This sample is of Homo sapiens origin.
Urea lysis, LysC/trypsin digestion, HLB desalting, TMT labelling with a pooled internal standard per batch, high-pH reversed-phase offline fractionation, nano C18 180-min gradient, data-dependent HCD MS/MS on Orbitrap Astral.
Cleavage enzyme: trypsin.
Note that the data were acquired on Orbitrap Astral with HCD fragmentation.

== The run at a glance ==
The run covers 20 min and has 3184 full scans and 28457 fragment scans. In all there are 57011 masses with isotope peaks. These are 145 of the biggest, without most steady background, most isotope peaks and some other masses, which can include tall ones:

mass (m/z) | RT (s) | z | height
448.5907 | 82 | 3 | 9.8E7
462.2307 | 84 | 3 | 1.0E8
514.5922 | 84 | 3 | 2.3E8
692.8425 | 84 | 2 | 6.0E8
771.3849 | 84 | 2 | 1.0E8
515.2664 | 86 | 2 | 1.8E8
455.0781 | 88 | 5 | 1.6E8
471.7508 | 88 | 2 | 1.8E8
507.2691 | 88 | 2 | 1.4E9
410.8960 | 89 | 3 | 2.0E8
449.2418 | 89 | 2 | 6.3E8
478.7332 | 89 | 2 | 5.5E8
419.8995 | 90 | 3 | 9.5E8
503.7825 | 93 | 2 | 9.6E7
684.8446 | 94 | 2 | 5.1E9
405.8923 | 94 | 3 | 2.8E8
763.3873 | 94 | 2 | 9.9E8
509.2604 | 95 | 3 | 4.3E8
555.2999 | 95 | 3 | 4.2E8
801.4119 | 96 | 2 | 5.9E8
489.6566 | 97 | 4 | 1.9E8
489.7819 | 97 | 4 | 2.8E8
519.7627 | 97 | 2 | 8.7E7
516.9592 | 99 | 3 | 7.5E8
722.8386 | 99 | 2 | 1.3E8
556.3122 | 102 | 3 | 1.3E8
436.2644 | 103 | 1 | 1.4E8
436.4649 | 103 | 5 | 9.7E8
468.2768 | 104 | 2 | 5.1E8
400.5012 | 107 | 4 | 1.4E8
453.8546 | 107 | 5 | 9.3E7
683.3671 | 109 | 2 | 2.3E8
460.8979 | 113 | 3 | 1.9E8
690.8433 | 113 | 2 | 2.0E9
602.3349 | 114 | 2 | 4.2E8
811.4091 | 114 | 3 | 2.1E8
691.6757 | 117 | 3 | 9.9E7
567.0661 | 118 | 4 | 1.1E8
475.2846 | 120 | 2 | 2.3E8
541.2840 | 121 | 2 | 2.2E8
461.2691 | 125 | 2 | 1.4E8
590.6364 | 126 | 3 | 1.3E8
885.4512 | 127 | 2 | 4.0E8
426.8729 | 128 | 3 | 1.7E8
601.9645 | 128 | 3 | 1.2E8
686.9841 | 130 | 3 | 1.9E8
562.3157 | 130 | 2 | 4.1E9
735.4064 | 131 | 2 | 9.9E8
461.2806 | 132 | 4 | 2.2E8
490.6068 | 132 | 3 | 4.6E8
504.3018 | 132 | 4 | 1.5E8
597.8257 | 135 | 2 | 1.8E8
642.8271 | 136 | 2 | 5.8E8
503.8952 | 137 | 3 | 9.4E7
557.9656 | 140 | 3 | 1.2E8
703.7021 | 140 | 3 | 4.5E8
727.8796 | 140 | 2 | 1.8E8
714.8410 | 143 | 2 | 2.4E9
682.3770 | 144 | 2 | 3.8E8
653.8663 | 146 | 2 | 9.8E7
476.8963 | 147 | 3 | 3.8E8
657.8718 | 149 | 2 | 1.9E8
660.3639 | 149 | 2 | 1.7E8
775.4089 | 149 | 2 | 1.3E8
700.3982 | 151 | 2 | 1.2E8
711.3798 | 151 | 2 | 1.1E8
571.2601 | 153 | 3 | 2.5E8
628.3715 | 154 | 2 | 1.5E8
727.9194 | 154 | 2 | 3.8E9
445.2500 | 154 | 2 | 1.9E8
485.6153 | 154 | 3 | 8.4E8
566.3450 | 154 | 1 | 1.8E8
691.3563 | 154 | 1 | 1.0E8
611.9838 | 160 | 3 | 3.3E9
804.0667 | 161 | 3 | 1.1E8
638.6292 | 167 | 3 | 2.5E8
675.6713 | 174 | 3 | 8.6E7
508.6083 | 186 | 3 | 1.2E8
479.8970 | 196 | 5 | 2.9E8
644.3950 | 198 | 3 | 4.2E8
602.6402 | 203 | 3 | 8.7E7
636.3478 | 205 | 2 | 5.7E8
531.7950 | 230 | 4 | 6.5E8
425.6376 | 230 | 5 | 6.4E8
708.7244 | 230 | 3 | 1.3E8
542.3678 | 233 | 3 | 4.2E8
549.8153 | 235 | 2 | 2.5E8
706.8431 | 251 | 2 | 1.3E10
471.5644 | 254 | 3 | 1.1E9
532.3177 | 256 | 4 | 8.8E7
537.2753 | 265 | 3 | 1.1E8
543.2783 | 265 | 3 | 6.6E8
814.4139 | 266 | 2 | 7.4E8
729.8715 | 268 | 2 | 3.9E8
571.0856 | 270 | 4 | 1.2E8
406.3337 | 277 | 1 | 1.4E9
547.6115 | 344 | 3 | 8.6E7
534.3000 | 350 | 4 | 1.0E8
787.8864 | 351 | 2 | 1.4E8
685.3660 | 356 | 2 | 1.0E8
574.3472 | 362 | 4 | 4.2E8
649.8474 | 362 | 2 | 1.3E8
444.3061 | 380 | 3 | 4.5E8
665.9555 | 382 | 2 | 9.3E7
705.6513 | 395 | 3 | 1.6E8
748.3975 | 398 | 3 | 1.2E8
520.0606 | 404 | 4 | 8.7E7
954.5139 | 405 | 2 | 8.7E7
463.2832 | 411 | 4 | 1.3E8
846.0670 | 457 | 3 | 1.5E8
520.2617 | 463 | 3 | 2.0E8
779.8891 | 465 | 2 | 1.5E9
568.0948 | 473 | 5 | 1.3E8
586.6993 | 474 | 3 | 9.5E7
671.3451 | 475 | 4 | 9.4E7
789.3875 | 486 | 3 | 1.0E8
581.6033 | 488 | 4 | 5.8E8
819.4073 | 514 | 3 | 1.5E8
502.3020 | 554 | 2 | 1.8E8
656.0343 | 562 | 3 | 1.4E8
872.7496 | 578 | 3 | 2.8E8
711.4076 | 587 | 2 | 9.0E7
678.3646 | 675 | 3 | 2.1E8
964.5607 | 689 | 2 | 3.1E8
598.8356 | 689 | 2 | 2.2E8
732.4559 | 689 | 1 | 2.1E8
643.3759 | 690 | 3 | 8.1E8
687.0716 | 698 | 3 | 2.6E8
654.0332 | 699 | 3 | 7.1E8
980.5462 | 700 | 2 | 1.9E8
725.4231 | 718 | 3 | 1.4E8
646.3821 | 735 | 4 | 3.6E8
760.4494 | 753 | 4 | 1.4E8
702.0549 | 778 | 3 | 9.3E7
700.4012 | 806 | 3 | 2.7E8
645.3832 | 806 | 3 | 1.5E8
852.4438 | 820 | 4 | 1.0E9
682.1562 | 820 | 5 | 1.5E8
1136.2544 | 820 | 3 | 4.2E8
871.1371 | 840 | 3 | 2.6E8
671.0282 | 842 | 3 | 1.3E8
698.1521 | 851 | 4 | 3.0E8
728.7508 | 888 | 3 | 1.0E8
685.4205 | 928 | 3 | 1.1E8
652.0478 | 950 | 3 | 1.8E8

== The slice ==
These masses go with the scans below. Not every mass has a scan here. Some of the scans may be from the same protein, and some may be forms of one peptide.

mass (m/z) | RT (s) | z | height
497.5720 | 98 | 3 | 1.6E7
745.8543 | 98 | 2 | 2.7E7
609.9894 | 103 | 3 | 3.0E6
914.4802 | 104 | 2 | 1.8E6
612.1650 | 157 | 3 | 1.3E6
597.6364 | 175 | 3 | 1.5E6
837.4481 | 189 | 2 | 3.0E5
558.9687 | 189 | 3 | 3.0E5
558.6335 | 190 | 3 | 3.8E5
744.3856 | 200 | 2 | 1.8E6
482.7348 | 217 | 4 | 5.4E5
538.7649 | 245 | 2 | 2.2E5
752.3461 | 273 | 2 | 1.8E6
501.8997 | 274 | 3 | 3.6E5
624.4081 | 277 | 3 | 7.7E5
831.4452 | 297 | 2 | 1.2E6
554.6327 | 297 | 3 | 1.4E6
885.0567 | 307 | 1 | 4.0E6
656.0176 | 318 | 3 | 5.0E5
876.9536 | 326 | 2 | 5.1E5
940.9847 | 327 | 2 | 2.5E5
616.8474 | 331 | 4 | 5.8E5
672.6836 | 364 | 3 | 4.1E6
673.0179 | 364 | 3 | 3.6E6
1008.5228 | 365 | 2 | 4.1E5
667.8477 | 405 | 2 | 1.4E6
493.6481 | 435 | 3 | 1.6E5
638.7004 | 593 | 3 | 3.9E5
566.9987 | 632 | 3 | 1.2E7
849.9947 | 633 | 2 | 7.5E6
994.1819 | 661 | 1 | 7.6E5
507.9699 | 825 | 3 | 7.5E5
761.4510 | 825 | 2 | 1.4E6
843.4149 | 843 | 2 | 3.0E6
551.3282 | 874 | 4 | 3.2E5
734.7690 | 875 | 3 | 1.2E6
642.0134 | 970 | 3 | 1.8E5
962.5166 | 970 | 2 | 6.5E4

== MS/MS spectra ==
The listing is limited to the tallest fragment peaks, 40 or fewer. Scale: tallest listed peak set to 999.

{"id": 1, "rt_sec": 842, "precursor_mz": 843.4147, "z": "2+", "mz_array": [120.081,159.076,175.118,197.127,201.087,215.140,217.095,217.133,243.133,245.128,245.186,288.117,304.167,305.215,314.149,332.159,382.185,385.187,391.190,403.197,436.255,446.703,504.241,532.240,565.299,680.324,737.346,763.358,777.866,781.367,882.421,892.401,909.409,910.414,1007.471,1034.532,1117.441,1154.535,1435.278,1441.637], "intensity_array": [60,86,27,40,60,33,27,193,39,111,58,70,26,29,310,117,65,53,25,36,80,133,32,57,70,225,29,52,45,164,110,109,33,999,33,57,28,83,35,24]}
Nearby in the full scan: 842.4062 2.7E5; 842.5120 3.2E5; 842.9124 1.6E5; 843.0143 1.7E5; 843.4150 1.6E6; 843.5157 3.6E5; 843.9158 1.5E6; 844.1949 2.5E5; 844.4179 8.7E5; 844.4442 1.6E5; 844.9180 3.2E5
Proposed sequence: [TMTpro]-MEDTEPFSAELL
P(correct): 99%
Source protein: Guanine nucleotide-binding protein G(o) subunit alpha (GNAO1, P09471)
Marked peaks:
120.08 immonium F
159.08 internal-SA
201.09 internal-AE
215.14 internal-EL-CO
217.13 internal-PF-CO
243.13 internal-EL
245.13 internal-PF
245.19 y2
288.12 internal-SAE
305.22 intact tag
314.15 internal-PFS-H2O
332.16 internal-PFS
403.20 internal-PFSA
436.26 b1
532.24 internal-PFSAE
565.30 b2
680.32 b3
763.36 b4-H2O
781.37 b4
882.42 a5
892.40 b5-H2O
910.41 b5
1007.47 b6
1154.54 b7
1441.64 b10

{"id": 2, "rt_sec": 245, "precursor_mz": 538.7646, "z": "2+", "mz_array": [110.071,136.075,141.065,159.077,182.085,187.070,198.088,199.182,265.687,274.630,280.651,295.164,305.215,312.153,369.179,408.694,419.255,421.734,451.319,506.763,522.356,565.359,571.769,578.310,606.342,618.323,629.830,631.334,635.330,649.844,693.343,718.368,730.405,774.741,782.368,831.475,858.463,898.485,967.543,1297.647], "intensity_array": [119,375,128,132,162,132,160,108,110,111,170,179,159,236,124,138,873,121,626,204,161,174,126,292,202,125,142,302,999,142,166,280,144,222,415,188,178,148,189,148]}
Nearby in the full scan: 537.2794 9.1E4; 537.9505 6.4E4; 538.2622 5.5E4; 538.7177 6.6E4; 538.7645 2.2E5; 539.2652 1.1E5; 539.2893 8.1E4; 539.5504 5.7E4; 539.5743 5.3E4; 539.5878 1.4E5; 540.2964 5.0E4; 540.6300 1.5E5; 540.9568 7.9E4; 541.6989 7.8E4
Proposed sequence: [TMTpro]-DASGM[Oxidation]LY
P(correct): 90%
Source protein: Serine/threonine-protein kinase DCLK1 (DCLK1, O15075)
Marked peaks:
136.08 immonium Y
295.16 y2
305.22 intact tag
578.31 b3
635.33 b4
718.37 b5-CH4SO
782.37 b5

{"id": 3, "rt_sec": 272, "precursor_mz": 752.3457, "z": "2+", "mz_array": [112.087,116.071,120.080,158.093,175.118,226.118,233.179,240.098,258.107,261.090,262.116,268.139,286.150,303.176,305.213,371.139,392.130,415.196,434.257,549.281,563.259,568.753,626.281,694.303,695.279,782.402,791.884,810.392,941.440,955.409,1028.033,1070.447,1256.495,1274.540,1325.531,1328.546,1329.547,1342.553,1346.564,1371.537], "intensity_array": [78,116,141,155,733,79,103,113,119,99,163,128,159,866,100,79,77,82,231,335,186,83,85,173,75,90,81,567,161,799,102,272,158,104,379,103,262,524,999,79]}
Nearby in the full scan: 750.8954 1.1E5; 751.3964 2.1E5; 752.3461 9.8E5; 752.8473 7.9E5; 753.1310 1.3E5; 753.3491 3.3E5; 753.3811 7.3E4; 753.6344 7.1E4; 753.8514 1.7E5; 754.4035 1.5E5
Proposed sequence: [TMTpro]-Q[Deamidated]DFNMMEQR
P(correct): 99%
Source protein: Gamma-adducin (ADD3, Q9UEY8)
Marked peaks:
112.09 immonium R-NH3
120.08 immonium F
158.09 y1-NH3
175.12 y1
240.10 internal-EQ-H2O
258.11 internal-EQ
261.09 internal-ME
262.12 internal-FN
286.15 y2-NH3
303.18 y2
305.21 intact tag
392.13 internal-MME
415.20 y3-NH3
434.26 b1
549.28 b2
563.26 y4
694.30 y5
782.40 a4
810.39 b4
941.44 b5
955.41 y7
1070.45 y8

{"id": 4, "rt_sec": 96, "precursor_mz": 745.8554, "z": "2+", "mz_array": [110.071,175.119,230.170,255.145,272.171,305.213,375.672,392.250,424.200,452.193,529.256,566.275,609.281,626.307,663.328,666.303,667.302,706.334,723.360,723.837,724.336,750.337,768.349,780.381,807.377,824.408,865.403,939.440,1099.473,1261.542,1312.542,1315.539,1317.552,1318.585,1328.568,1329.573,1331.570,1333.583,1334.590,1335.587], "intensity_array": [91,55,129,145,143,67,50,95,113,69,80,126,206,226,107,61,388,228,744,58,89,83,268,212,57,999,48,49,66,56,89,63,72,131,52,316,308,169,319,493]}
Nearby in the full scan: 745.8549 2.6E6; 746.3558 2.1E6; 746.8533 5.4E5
Proposed sequence: [TMTpro]-SC[Carbamidomethyl]DTPPPC[Carbamidomethyl]PR
P(correct): 99%
Source protein: Immunoglobulin heavy constant gamma 3 (IGHG3, P01860)
Marked peaks:
175.12 y1
255.15 y2-NH3
272.17 y2
305.21 intact tag
392.25 b1
452.19 internal-PPPC[Carbamidomethyl]
529.26 y4
609.28 y5-NH3
626.31 y5
667.30 b3
706.33 y6-NH3
723.36 y6
750.34 b4-H2O
768.35 b4
807.38 y7-NH3
824.41 y7
865.40 b5
939.44 y8
1099.47 y9

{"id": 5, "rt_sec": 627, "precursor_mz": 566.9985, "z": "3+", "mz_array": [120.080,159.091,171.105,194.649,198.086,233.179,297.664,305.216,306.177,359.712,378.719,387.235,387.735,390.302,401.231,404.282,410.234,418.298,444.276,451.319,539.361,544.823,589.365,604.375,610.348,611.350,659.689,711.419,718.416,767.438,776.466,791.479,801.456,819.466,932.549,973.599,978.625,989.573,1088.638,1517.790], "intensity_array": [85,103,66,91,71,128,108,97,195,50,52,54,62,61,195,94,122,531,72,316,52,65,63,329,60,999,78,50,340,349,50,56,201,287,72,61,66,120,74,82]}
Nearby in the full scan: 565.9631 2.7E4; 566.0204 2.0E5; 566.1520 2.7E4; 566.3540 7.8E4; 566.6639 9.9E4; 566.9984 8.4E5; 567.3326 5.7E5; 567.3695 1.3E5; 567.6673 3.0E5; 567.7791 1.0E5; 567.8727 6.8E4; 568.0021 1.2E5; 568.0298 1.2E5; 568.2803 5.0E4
Proposed sequence: [TMTpro]-LWNTLGVC[Carbamidomethyl]K[TMTpro]
P(correct): 99%
Source protein: Small ribosomal subunit protein RACK1 (RACK1, P63244)
Marked peaks:
159.09 immonium W
297.66 y2-NH3^2
305.22 intact tag
306.18 y2^2
390.30 a1
418.30 b1
451.32 y1
604.38 b2
611.35 y2
718.42 b3
767.44 y4
801.46 b4-H2O
819.47 b4
932.55 b5
989.57 b6
1088.64 b7

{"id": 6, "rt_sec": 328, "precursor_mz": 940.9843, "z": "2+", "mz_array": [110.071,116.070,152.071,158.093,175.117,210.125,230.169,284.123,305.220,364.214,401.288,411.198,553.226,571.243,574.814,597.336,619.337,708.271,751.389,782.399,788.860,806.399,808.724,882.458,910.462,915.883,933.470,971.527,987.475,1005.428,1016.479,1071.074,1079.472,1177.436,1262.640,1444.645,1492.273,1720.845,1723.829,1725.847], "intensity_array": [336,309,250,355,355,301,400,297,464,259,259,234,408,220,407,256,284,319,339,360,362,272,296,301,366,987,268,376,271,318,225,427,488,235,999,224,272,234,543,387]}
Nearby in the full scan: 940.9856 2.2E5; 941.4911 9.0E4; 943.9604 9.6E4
Proposed sequence: [TMTpro]-GAADYQPTEQDILR
P(correct): 80%
Source protein: Guanine nucleotide-binding protein G(o) subunit alpha (GNAO1, P09471), if the peptide is right
Marked peaks:
158.09 y1-NH3
175.12 y1
401.29 y3
619.34 b4
782.40 b5
910.46 b6
971.53 y8
1262.64 y10

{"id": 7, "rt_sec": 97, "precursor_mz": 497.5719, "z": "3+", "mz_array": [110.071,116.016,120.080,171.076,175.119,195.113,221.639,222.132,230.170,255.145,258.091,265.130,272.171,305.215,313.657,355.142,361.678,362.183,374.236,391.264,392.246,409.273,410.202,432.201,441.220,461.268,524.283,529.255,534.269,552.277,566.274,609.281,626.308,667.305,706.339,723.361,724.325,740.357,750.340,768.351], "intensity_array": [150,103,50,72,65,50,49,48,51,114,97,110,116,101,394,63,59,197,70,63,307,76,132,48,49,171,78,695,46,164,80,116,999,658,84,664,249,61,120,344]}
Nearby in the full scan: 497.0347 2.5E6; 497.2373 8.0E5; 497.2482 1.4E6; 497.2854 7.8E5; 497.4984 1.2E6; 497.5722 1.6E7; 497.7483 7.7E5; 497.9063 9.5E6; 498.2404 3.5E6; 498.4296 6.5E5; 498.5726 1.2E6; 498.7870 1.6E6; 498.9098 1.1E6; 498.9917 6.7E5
Same neutral mass as scan 4, in a different charge state and at about the same time. Shared peaks include scan 4's b1, b3, b4, y1, y2, y4, y5 and y6.
Proposed sequence: [TMTpro]-SC[Carbamidomethyl]DTPPPC[Carbamidomethyl]PR
P(correct): 99%
Source protein: Immunoglobulin heavy constant gamma 3 (IGHG3, P01860)
Marked peaks:
175.12 y1
195.11 internal-PP
255.15 y2-NH3
258.09 internal-PC[Carbamidomethyl]
265.13 y4^2
272.17 y2
305.22 intact tag
313.66 y5^2
355.14 internal-PPC[Carbamidomethyl]
362.18 y6^2
392.25 b1
432.20 y3
524.28 a2
529.26 y4
534.27 b2-H2O
552.28 b2
609.28 y5-NH3
626.31 y5
667.31 b3
706.34 y6-NH3
723.36 y6
740.36 a4
750.34 b4-H2O
768.35 b4

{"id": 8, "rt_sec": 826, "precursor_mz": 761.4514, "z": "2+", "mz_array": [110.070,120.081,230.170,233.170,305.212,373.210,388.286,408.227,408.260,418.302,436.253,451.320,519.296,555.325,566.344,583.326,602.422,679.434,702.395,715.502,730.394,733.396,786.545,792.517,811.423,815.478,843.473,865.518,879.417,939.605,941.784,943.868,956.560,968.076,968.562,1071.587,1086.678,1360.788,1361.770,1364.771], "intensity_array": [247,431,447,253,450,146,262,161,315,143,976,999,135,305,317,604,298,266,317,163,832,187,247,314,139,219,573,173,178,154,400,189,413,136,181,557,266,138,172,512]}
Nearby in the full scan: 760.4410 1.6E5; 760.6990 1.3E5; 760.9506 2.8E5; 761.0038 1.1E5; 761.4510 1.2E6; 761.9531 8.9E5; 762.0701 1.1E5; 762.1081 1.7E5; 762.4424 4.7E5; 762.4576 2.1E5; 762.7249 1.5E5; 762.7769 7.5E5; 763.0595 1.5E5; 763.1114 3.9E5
Proposed sequence: [TMTpro]-MFFLIDK[TMTpro]
P(correct): 99%
Source protein: Interferon-induced GTP-binding protein Mx1 (MX1, P20591)
Marked peaks:
120.08 immonium F
305.21 intact tag
408.23 internal-FFL
408.26 a1
436.25 b1
451.32 y1
555.33 a2
566.34 y2
583.33 b2
679.43 y3
702.40 a3
730.39 b3
792.52 y4
815.48 a4
843.47 b4
956.56 b5
1071.59 b6

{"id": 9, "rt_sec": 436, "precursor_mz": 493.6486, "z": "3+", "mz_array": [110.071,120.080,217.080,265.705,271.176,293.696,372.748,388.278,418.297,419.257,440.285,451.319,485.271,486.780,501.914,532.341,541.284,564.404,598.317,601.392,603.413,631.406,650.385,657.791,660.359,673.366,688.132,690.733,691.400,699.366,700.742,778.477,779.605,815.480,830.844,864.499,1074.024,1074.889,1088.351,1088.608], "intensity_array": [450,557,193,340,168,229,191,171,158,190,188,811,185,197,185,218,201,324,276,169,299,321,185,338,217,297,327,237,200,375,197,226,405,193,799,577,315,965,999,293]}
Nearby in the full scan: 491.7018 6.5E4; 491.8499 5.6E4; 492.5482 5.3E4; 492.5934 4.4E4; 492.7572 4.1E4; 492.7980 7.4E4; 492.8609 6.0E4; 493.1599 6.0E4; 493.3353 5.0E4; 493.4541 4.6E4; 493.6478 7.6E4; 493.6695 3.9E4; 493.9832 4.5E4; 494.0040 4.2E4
Proposed sequence: [TMTpro]-NLVFHLK[TMTpro]
P(correct): 99%
Source protein: Interferon-induced GTP-binding protein Mx1 (MX1, P20591)
Marked peaks:
110.07 immonium H
120.08 immonium F
419.26 b1
451.32 y1
532.34 b2
564.40 y2
603.41 a3
631.41 b3
778.48 b4

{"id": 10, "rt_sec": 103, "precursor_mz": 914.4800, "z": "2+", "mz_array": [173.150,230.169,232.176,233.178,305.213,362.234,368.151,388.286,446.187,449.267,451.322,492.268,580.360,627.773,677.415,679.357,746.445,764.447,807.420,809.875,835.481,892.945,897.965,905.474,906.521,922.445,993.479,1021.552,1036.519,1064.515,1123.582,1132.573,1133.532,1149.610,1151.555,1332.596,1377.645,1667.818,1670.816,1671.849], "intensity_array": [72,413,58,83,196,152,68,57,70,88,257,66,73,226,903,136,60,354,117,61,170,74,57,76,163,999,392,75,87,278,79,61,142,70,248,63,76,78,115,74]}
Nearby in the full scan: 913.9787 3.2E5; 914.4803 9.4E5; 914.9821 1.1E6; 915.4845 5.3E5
Proposed sequence: [TMTpro]-GSTEQDAASPEK[TMTpro]
P(correct): 99%
Source protein: Amyloid beta precursor like protein 1 (APLP1, P51693)
Marked peaks:
305.21 intact tag
362.23 b1
446.19 internal-STEQ
449.27 b2
451.32 y1
580.36 y2
677.42 y3
679.36 b4
746.45 y4-H2O
764.45 y4
807.42 b5
835.48 y5
905.47 precursor-H2O^2
906.52 y6
922.45 b6
993.48 b7
1021.55 y7
1036.52 a8
1064.52 b8
1132.57 y8-NH3
1133.53 b9-H2O
1149.61 y8
1151.56 b9
1377.65 b11

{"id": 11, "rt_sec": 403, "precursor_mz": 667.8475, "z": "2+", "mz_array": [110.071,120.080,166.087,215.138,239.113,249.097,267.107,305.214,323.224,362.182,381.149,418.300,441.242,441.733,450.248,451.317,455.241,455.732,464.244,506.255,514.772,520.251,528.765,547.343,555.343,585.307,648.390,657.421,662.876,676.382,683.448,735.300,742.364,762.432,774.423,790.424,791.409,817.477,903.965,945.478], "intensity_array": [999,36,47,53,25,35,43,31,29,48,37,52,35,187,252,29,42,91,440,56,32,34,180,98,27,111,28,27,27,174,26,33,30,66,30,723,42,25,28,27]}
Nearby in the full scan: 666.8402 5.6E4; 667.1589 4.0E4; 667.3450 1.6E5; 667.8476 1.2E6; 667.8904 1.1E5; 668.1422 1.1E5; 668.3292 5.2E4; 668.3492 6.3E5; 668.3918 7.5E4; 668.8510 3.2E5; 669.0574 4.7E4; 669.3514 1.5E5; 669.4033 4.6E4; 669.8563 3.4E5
Proposed sequence: [TMTpro]-LEENHELF
P(correct): 99%
Source protein: Gamma-adducin (ADD3, Q9UEY8)
Marked peaks:
110.07 immonium H
120.08 immonium F
166.09 y1
239.11 internal-HE-CO
249.10 internal-HE-H2O
267.11 internal-HE
305.21 intact tag
381.15 internal-ENH
418.30 b1
455.24 b5-H2O^2
455.73 b5-NH3^2
464.24 b5^2
520.25 b6-NH3^2
528.77 b6^2
547.34 b2
585.31 b7^2
648.39 a3
676.38 b3
762.43 a4
790.42 b4

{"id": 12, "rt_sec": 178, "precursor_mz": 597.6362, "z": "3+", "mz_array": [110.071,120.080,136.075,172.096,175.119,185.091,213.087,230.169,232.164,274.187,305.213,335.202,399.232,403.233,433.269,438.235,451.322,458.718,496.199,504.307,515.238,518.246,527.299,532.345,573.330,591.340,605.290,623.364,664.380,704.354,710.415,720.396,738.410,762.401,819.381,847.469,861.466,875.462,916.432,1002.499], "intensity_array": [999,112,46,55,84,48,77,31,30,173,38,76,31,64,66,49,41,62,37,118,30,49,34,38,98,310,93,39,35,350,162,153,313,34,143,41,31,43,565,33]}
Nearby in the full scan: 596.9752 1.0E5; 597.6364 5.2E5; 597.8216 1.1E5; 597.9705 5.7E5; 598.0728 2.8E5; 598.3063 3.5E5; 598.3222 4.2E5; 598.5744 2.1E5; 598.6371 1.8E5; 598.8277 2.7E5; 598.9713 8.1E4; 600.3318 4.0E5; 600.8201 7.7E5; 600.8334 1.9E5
Proposed sequence: [TMTpro]-QASFHPDVSDEVR
P(correct): 99%
Source protein: Talin-2 (TLN2, Q9Y4G6)
Marked peaks:
110.07 immonium H
120.08 immonium F
175.12 y1
185.09 internal-PD-CO
213.09 internal-PD
274.19 y2
305.21 intact tag
403.23 y3
433.27 b1
438.24 b5^2
458.72 y8^2
504.31 b2
518.25 y9-H2O^2
573.33 b3-H2O
591.34 b3
605.29 y5
704.35 y6
710.42 a4
720.40 b4-H2O
738.41 b4
819.38 y7
847.47 a5
875.46 b5
916.43 y8

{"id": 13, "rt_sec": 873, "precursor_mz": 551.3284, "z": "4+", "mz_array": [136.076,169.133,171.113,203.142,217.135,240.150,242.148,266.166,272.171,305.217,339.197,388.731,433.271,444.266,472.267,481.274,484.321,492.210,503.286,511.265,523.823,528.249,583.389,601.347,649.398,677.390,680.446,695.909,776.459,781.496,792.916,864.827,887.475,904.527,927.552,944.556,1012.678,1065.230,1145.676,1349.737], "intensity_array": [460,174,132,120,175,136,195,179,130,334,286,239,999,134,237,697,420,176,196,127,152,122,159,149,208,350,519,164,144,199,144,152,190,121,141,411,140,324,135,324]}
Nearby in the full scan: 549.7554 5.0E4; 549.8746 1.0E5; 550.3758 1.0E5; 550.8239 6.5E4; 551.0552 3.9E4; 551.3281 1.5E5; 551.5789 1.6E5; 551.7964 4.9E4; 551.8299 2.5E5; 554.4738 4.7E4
Proposed sequence: [TMTpro]-QPFVQGLALYTPVVLPR
P(correct): 99%
Source protein: Angiotensinogen (AGT, P01019)
Marked peaks:
136.08 immonium Y
171.11 internal-GL
242.15 internal-GLA
272.17 y2
433.27 b1
484.32 y4
583.39 y5
649.40 a3
677.39 b3
680.45 y6
776.46 b4
781.50 y7
904.53 b5
944.56 y8
1145.68 b8

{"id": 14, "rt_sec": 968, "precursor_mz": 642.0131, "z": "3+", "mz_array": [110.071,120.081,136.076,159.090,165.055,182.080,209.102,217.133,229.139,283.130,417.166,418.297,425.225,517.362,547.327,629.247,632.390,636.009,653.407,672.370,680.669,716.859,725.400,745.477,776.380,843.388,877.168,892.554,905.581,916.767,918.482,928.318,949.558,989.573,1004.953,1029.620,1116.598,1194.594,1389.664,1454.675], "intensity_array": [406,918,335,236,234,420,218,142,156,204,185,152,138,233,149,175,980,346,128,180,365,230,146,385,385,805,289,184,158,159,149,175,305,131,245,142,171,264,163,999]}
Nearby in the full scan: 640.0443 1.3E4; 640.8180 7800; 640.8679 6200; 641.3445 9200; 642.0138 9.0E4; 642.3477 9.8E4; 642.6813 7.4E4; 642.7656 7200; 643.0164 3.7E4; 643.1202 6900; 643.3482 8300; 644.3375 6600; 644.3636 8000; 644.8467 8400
Proposed sequence: [TMTpro]-LVDLFGWAHLANTY
P(correct): 99%
Source protein: Gamma-adducin (ADD3, Q9UEY8)
Marked peaks:
110.07 immonium H
120.08 immonium F
136.08 immonium Y
159.09 immonium W
182.08 y1
209.10 internal-AH
283.13 y2
418.30 b1
517.36 b2
632.39 b3
636.01 precursor-H2O^3
672.37 b9^2
745.48 b4
892.55 b5
949.56 b6
1389.66 y12-H2O

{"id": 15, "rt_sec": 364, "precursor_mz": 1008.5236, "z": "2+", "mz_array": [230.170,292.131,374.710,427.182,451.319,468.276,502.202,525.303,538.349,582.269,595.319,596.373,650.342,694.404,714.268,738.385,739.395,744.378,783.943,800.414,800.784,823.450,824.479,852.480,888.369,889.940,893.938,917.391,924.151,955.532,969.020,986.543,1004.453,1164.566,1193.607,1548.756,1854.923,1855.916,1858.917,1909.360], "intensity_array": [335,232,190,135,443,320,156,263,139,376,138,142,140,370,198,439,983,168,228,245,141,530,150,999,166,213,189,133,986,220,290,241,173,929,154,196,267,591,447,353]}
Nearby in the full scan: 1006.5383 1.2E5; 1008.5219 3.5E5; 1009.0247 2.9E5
Proposed sequence: [TMTpro]-YGVDIPEDENEK[TMTpro]
P(correct): 99%
Source protein: Interferon-induced GTP-binding protein Mx1 (MX1, P20591)
Marked peaks:
451.32 y1
468.28 b1
525.30 b2
596.37 a3
694.40 y3
739.40 b4
823.45 y4
824.48 a5
852.48 b5
1164.57 y7
1193.61 b8
1548.76 y11

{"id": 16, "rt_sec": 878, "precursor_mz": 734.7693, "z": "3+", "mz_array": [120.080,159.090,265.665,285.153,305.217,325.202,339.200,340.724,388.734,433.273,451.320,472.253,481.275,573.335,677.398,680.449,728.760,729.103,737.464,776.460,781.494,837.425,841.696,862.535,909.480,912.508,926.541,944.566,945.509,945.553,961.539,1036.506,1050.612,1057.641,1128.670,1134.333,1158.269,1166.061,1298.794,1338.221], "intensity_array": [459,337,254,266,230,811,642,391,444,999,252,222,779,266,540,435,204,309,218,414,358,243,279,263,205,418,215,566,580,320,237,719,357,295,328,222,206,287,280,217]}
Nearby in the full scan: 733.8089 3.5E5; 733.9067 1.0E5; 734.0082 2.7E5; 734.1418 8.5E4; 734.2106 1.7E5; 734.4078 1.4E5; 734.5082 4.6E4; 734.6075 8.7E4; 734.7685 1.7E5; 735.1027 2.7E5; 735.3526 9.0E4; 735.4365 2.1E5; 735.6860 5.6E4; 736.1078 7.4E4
Same neutral mass as scan 13, in a different charge state and at about the same time. The peaks in common include that scan's b1, b3, b4, y6, y7 and y8.
Proposed sequence: [TMTpro]-QPFVQGLALYTPVVLPR
P(correct): 99%
Source protein: Angiotensinogen (AGT, P01019)
Marked peaks:
120.08 immonium F
285.15 internal-VQG
305.22 intact tag
340.72 y6^2
433.27 b1
472.25 internal-PFVQ
677.40 b3
680.45 y6
728.76 precursor-H2O^3
729.10 precursor-NH3^3
776.46 b4
781.49 y7
926.54 y8-H2O
944.57 y8
961.54 b6
1057.64 y9
1128.67 y10
1298.79 y12

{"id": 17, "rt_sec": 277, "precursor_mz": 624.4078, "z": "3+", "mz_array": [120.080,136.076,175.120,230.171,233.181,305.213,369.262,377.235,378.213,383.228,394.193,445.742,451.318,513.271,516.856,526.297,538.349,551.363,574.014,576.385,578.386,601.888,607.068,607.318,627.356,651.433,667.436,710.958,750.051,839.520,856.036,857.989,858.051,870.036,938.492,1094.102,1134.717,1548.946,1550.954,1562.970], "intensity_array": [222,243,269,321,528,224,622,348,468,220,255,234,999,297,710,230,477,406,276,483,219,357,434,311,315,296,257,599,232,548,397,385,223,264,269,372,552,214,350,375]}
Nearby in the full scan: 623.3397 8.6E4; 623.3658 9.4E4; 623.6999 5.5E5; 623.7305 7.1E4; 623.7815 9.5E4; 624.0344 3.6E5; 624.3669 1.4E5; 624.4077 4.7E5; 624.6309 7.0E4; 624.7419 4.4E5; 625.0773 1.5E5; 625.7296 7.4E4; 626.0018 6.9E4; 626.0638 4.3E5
Proposed sequence: [TMTpro]-K[TMTpro]PVVSTISK[TMTpro]
P(correct): 98%
Source protein: Cystine/glutamate transporter (SLC7A11, Q9UPY5)
Marked peaks:
305.21 intact tag
369.26 b1^2
383.23 internal-PVVS
451.32 y1
516.86 b4^2
538.35 y2
551.36 b5-H2O^2
601.89 b6-H2O^2
651.43 y3
667.44 b7^2
710.96 b8^2
839.52 y5
1134.72 y8

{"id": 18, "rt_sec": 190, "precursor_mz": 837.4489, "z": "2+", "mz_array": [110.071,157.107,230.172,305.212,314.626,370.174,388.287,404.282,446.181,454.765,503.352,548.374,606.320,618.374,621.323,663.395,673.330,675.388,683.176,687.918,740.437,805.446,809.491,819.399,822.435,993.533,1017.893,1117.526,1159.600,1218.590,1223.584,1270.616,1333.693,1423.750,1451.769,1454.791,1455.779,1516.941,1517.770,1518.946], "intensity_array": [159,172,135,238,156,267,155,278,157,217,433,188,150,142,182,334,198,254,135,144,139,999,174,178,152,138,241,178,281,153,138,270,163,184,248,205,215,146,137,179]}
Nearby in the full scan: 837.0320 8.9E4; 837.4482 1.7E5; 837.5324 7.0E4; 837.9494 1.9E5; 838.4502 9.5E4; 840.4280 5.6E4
Proposed sequence: [TMTpro]-VVDEEAM[Oxidation]EK[TMTpro]
P(correct): 90%
Source protein: Bifunctional peptidase and (3S)-lysyl hydroxylase JMJD7 (JMJD7, P0C870) (or a close relative)
Marked peaks:
305.21 intact tag
404.28 b1
503.35 b2
618.37 b3
663.40 y3-CH4SO
805.45 precursor-CH4SO^2
1223.58 b8
1270.62 y8

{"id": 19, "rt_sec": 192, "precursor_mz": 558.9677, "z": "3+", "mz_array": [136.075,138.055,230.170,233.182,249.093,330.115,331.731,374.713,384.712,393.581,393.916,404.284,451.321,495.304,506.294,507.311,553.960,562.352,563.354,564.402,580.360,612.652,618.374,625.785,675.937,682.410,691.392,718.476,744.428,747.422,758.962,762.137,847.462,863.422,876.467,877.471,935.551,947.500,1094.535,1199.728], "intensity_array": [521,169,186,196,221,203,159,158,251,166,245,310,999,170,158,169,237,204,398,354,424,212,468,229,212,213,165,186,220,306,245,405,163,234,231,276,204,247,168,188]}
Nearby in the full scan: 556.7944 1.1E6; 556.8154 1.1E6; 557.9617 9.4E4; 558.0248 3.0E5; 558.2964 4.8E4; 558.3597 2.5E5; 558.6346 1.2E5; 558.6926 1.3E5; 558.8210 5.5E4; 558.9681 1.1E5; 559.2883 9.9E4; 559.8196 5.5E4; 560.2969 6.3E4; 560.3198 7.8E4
Proposed sequence: [TMTpro]-VVDEEAM[Oxidation]EK[TMTpro] isolated at M+1
P(correct): 99%
Source protein: Bifunctional peptidase and (3S)-lysyl hydroxylase JMJD7 (JMJD7, P0C870) (or a close relative)
Marked peaks:
404.28 b1
451.32 y1
562.35 y2-H2O
563.35 y2-H2O isotope
580.36 y2
618.37 b3
747.42 b4
876.47 b5
877.47 b5 isotope
947.50 b6
1094.54 b7

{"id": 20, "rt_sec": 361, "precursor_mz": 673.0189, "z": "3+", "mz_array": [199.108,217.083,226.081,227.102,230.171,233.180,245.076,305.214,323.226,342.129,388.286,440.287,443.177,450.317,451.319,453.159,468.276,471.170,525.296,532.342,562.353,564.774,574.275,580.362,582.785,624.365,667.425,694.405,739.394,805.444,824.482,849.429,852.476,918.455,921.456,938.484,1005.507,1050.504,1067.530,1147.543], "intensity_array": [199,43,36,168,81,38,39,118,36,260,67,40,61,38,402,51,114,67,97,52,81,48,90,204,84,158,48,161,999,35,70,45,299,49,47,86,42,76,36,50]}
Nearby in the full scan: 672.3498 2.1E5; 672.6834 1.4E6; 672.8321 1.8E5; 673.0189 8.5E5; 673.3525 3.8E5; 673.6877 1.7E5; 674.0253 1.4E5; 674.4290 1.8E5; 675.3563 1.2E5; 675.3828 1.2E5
Proposed sequence: [TMTpro]-YGVDIPEDENEK[TMTpro] isolated at M+1
P(correct): 99%
Source protein: Interferon-induced GTP-binding protein Mx1 (MX1, P20591)
Marked peaks:
199.11 internal-PE-CO
217.08 internal-ED-CO
227.10 internal-PE
245.08 internal-ED
305.21 intact tag
342.13 internal-PED
440.29 a1
451.32 y1
468.28 b1
471.17 internal-PEDE
525.30 b2
562.35 y2-H2O
574.28 y7-NH3^2
580.36 y2
582.79 y7^2
624.37 b3
694.41 y3
739.39 b4
805.44 y4-H2O
824.48 a5
852.48 b5
921.46 y5-NH3
938.48 y5
1050.50 y6-NH3
1067.53 y6
1147.54 y7-NH3

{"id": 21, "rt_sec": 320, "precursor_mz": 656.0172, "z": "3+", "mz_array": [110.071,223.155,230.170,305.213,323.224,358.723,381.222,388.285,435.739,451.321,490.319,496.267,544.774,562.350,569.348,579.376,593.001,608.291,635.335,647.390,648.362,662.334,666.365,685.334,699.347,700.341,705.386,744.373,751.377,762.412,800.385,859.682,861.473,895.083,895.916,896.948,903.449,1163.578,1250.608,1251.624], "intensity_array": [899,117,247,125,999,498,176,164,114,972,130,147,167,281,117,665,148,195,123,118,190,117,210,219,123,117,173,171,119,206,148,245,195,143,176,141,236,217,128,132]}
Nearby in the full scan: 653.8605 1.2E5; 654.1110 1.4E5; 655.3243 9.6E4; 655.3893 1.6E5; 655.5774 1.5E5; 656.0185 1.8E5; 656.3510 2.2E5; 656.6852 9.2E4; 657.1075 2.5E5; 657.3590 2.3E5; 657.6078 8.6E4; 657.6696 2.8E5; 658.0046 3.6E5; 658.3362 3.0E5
Proposed sequence: [TMTpro]-AASGGGGVNMGSHQK[TMTpro]
P(correct): 99%
Source protein: Gamma-adducin (ADD3, Q9UEY8)
Marked peaks:
110.07 immonium H
305.21 intact tag
358.72 y3^2
451.32 y1
496.27 y6^2
544.77 y7-NH3^2
562.35 y2-NH3
579.38 y2
648.36 b5
685.33 b13-H2O^2
705.39 b6
751.38 y13-H2O^2
762.41 b7
861.47 b8
1163.58 b11
1250.61 b12

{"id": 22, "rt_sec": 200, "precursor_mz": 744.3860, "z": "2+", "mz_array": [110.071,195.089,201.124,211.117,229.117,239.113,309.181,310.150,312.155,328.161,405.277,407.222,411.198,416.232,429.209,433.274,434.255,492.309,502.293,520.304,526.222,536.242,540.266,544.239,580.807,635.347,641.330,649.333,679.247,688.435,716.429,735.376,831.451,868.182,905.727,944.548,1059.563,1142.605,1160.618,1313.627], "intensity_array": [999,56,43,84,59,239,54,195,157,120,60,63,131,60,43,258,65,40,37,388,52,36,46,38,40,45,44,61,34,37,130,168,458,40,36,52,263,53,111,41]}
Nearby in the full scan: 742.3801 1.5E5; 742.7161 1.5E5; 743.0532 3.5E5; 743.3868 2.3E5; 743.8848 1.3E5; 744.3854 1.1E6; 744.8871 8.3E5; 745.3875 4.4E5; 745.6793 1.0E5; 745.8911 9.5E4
Proposed sequence: [TMTpro]-QSPVDIDTHTA
P(correct): 99%
Source protein: Carbonic anhydrase 2 (CA2, P00918)
Marked peaks:
110.07 immonium H
201.12 internal-DI-CO
211.12 internal-TH-CO
229.12 internal-DI
239.11 internal-TH
310.15 y3-H2O
312.16 internal-PVD
328.16 y3
405.28 a1
411.20 y4-H2O
429.21 y4
433.27 b1
492.31 a2
502.29 b2-H2O
520.30 b2
526.22 y5-H2O
540.27 internal-PVDID
544.24 y5
649.33 b9^2
688.44 a4
716.43 b4
735.38 precursor-H2O^2
831.45 b5
944.55 b6
1059.56 b7
1142.61 b8-H2O
1160.62 b8

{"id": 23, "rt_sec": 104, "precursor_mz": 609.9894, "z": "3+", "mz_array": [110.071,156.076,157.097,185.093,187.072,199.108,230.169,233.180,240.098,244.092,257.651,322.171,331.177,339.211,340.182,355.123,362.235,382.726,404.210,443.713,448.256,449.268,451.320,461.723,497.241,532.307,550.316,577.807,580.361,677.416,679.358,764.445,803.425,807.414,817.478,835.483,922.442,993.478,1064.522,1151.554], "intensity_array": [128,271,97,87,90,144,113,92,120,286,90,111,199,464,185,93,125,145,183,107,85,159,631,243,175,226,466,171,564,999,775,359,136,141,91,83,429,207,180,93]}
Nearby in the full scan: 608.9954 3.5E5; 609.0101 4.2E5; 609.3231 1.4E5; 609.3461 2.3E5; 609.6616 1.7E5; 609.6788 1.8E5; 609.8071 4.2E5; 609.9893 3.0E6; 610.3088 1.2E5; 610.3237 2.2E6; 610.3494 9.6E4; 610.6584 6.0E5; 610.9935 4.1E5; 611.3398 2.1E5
The same neutral mass as scan 10, in a different charge state and at about the same time. The peaks in common include scan 10's b7, b8, b9, y1, y2, y3, y4 and y5.
Proposed sequence: [TMTpro]-GSTEQDAASPEK[TMTpro]
P(correct): 99%
Source protein: Amyloid beta precursor like protein 1 (APLP1, P51693)
Marked peaks:
157.10 internal-SP-CO
185.09 internal-SP
187.07 internal-DA
244.09 internal-QD
339.21 y3^2
362.24 b1
382.73 y4^2
449.27 b2
451.32 y1
532.31 b3-H2O
550.32 b3
580.36 y2
677.42 y3
679.36 b4
764.45 y4
807.41 b5
817.48 y5-H2O
835.48 y5
922.44 b6
993.48 b7
1064.52 b8
1151.55 b9

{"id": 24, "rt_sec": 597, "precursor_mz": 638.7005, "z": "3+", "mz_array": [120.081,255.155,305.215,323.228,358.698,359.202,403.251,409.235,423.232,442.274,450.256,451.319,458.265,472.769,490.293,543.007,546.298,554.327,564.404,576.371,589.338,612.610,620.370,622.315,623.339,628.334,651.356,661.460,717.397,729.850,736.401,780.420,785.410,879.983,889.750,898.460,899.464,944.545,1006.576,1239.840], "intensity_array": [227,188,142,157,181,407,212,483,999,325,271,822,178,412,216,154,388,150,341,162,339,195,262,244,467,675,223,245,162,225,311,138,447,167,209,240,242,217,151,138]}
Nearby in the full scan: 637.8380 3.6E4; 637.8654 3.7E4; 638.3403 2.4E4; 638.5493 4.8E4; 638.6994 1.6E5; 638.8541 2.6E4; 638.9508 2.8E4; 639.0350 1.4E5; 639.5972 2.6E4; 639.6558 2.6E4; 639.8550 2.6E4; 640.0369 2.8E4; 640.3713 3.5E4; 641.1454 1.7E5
Proposed sequence: [TMTpro]-HFQQVFQMLK[TMTpro]
P(correct): 99%
Source protein: Probable arginine--tRNA ligase, mitochondrial (RARS2, Q5T160)
Marked peaks:
120.08 immonium F
305.22 intact tag
359.20 b3^2
423.23 b4^2
442.27 b1
451.32 y1
472.77 b5^2
546.30 b6^2
564.40 y2
589.34 b2
717.40 b3

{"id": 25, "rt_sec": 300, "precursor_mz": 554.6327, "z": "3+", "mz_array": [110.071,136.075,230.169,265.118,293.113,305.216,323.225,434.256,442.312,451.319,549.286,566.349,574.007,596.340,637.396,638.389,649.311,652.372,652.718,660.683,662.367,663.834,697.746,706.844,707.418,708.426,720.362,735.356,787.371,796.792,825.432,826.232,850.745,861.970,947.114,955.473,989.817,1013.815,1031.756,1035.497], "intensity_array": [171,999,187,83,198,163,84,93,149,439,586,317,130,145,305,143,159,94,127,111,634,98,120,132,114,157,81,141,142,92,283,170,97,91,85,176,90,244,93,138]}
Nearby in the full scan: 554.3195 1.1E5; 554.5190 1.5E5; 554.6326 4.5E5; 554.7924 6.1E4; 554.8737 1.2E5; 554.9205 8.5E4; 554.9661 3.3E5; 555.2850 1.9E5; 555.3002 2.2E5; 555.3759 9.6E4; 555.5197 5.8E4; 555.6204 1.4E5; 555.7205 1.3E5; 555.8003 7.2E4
Proposed sequence: [TMTpro]-EDLYEAADK[TMTpro]
P(correct): 99%
Source protein: Prostaglandin E synthase 2 (PTGES2, Q9H7Z7)
Marked peaks:
136.08 immonium Y
265.12 internal-YE-CO
293.11 internal-YE
305.22 intact tag
434.26 b1
451.32 y1
549.29 b2
566.35 y2
637.40 y3
662.37 b3
708.43 y4
825.43 b4

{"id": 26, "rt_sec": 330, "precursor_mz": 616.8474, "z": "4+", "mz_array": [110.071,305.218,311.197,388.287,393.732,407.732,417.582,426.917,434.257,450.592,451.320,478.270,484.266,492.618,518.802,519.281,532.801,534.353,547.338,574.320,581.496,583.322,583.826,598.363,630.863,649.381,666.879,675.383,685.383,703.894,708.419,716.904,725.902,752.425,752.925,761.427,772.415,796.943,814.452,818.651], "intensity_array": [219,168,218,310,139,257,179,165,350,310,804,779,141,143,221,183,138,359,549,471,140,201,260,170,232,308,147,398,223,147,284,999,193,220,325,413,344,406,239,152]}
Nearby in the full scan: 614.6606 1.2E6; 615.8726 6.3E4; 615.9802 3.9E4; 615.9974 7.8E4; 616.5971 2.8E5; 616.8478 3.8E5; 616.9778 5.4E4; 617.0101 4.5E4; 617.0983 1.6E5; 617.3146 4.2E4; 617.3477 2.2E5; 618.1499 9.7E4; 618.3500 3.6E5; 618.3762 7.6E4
Proposed sequence: [TMTpro]-C[Carbamidomethyl]VIHIHTLATAAVSSM[Oxidation]K[TMTpro] isolated at M+1
P(correct): 99%
Source protein: Gamma-adducin (ADD3, Q9UEY8)
Marked peaks:
110.07 immonium H
407.73 b4^2
426.92 b8^3
450.59 b9^3
451.32 y1
532.80 b6^2
534.35 y2-CH4SO
574.32 b7-H2O^2
583.32 b7^2
583.83 b7^2 isotope
630.86 b8-H2O^2
675.38 b9^2
685.38 y3
708.42 y4-CH4SO
716.90 b10-H2O^2
725.90 b10^2
752.43 b11-H2O^2
752.93 b11-H2O^2 isotope
761.43 b11^2
772.42 y4
796.94 b12^2
814.45 b4

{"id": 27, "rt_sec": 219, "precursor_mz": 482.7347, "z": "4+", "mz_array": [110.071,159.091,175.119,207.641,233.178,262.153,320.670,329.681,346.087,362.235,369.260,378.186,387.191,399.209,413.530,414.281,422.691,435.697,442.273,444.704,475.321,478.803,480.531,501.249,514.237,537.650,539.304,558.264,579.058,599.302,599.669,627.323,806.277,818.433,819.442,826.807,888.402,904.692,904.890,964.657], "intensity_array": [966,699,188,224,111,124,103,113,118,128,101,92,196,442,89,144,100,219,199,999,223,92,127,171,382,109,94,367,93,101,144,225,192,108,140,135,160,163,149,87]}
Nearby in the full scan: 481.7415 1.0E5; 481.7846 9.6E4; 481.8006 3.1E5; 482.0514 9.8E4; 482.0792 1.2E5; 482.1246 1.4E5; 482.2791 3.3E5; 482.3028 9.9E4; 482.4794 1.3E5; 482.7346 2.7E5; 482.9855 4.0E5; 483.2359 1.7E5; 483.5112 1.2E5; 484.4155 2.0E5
Proposed sequence: [TMTpro]-HTDDDLNWLDHSR
P(correct): 99%
Source protein: Talin-2 (TLN2, Q9Y4G6)
Marked peaks:
110.07 immonium H
159.09 immonium W
175.12 y1
262.15 y2
320.67 b3-H2O^2
329.68 b3^2
346.09 internal-DDD
378.19 b4-H2O^2
387.19 b4^2
399.21 y3
414.28 a1
435.70 b5-H2O^2
442.27 b1
444.70 b5^2
501.25 b6^2
514.24 y4
558.26 b7^2
627.32 y5
888.40 b5

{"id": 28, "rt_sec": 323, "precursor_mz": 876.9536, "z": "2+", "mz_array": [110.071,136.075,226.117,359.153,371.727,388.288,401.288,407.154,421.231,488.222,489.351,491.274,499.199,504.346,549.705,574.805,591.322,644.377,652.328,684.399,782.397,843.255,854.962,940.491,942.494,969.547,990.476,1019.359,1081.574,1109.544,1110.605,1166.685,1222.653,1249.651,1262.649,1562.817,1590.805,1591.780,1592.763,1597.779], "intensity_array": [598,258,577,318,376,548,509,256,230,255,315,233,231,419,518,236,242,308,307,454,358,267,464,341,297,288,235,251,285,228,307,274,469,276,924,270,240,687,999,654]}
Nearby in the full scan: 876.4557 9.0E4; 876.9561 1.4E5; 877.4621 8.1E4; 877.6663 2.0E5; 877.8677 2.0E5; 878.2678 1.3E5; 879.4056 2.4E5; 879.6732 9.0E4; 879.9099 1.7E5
Proposed sequence: [TMTpro]-ADYQPTEQDILR
P(correct): 40%
Source protein: Guanine nucleotide-binding protein G(o) subunit alpha (GNAO1, P09471), if the peptide is right
Marked peaks:
136.08 immonium Y
401.29 y3
407.15 internal-DYQ
491.27 b2
644.38 y5
782.40 b4
1081.57 y9-H2O
1109.54 b7
1262.65 y10

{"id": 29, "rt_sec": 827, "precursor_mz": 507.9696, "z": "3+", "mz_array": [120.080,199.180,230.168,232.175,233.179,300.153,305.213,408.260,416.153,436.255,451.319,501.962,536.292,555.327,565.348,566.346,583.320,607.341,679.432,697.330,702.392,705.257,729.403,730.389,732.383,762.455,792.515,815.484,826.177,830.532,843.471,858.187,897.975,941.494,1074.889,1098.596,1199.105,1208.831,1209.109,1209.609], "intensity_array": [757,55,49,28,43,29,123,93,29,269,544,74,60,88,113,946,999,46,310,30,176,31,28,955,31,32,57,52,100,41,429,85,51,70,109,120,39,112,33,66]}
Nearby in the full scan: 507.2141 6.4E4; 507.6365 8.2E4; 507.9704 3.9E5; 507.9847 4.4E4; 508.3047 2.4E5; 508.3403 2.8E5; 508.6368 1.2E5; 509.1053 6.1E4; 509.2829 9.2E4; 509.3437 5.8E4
The same neutral mass as scan 8, in a different charge state and at about the same time. Shared peaks include that scan's b1, b2, b3, b4, y1, y2, y3 and y4.
Proposed sequence: [TMTpro]-MFFLIDK[TMTpro]
P(correct): 99%
Source protein: Interferon-induced GTP-binding protein Mx1 (MX1, P20591)
Marked peaks:
120.08 immonium F
305.21 intact tag
408.26 a1
436.26 b1
451.32 y1
501.96 precursor-H2O^3
555.33 a2
566.35 y2
583.32 b2
679.43 y3
702.39 a3
730.39 b3
792.52 y4
815.48 a4
843.47 b4

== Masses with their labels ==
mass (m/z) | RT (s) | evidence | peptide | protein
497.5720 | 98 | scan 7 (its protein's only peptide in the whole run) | [TMTpro]-SC[Carbamidomethyl]DTPPPC[Carbamidomethyl]PR | IGHG3 (rests on one peptide)
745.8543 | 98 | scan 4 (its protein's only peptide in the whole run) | [TMTpro]-SC[Carbamidomethyl]DTPPPC[Carbamidomethyl]PR | IGHG3 (rests on one peptide)
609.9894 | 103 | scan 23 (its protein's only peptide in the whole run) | [TMTpro]-GSTEQDAASPEK[TMTpro] | APLP1 (rests on one peptide)
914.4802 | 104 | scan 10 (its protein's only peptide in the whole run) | [TMTpro]-GSTEQDAASPEK[TMTpro] | APLP1 (rests on one peptide)
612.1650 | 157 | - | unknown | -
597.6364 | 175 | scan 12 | [TMTpro]-QASFHPDVSDEVR | TLN2
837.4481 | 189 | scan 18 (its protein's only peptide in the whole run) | [TMTpro]-VVDEEAM[Oxidation]EK[TMTpro] | JMJD7 (or a close relative) (rests on one peptide)
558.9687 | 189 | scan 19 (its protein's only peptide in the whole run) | [TMTpro]-VVDEEAM[Oxidation]EK[TMTpro] isolated at M+1 | JMJD7 (or a close relative) (rests on one peptide)
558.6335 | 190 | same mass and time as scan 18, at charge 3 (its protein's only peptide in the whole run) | [TMTpro]-VVDEEAM[Oxidation]EK[TMTpro] | JMJD7 (or a close relative) (rests on one peptide)
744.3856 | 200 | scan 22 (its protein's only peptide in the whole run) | [TMTpro]-QSPVDIDTHTA | CA2 (rests on one peptide)
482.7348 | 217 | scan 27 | [TMTpro]-HTDDDLNWLDHSR | TLN2
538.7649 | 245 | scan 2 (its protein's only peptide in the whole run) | [TMTpro]-DASGM[Oxidation]LY | DCLK1 (rests on one peptide)
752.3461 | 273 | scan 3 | [TMTpro]-Q[Deamidated]DFNMMEQR | ADD3
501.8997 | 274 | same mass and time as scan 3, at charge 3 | [TMTpro]-Q[Deamidated]DFNMMEQR | ADD3
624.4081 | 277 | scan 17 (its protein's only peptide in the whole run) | [TMTpro]-K[TMTpro]PVVSTISK[TMTpro] | SLC7A11 (rests on one peptide)
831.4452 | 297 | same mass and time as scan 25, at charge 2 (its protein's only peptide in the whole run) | [TMTpro]-EDLYEAADK[TMTpro] | PTGES2 (rests on one peptide)
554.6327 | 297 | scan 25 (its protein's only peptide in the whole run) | [TMTpro]-EDLYEAADK[TMTpro] | PTGES2 (rests on one peptide)
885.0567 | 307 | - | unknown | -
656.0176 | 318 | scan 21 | [TMTpro]-AASGGGGVNMGSHQK[TMTpro] | ADD3
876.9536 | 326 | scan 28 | [TMTpro]-ADYQPTEQDILR (only a guess) | GNAO1, if the peptide is right
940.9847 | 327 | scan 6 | [TMTpro]-GAADYQPTEQDILR (uncertain) | GNAO1, if the peptide is right
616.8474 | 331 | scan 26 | [TMTpro]-C[Carbamidomethyl]VIHIHTLATAAVSSM[Oxidation]K[TMTpro] isolated at M+1 | ADD3
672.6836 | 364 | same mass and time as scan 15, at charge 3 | [TMTpro]-YGVDIPEDENEK[TMTpro] | MX1
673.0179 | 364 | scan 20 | [TMTpro]-YGVDIPEDENEK[TMTpro] isolated at M+1 | MX1
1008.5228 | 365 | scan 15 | [TMTpro]-YGVDIPEDENEK[TMTpro] | MX1
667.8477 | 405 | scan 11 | [TMTpro]-LEENHELF | ADD3
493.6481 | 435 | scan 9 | [TMTpro]-NLVFHLK[TMTpro] | MX1
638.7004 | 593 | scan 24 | [TMTpro]-HFQQVFQMLK[TMTpro] | RARS2
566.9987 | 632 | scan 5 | [TMTpro]-LWNTLGVC[Carbamidomethyl]K[TMTpro] | RACK1
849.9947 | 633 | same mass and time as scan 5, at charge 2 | [TMTpro]-LWNTLGVC[Carbamidomethyl]K[TMTpro] | RACK1
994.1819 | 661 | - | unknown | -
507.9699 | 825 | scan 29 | [TMTpro]-MFFLIDK[TMTpro] | MX1
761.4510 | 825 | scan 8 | [TMTpro]-MFFLIDK[TMTpro] | MX1
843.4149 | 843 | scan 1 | [TMTpro]-MEDTEPFSAELL | GNAO1
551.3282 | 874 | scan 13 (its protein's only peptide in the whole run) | [TMTpro]-QPFVQGLALYTPVVLPR | AGT (rests on one peptide)
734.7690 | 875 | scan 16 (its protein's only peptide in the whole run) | [TMTpro]-QPFVQGLALYTPVVLPR | AGT (rests on one peptide)
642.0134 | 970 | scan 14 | [TMTpro]-LVDLFGWAHLANTY | ADD3
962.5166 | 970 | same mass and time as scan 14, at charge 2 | [TMTpro]-LVDLFGWAHLANTY | ADD3

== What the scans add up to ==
- Scans 3, 11, 14, 21 and 26: 5 peptides of Gamma-adducin (ADD3, Q9UEY8). These scans cover residues 47-55, 147-160, 228-244, 349-363 and 608-615 of its 706 residues.
- Scans 8, 9, 15, 20 and 29: 3 peptides of Interferon-induced GTP-binding protein Mx1 (MX1, P20591). These scans cover residues 266-272 and 360-378 of its 662 residues.
- Scans 12 and 27: 2 peptides of Talin-2 (TLN2, Q9Y4G6). These scans cover residues 168-180 and 2222-2234 of its 2542 residues.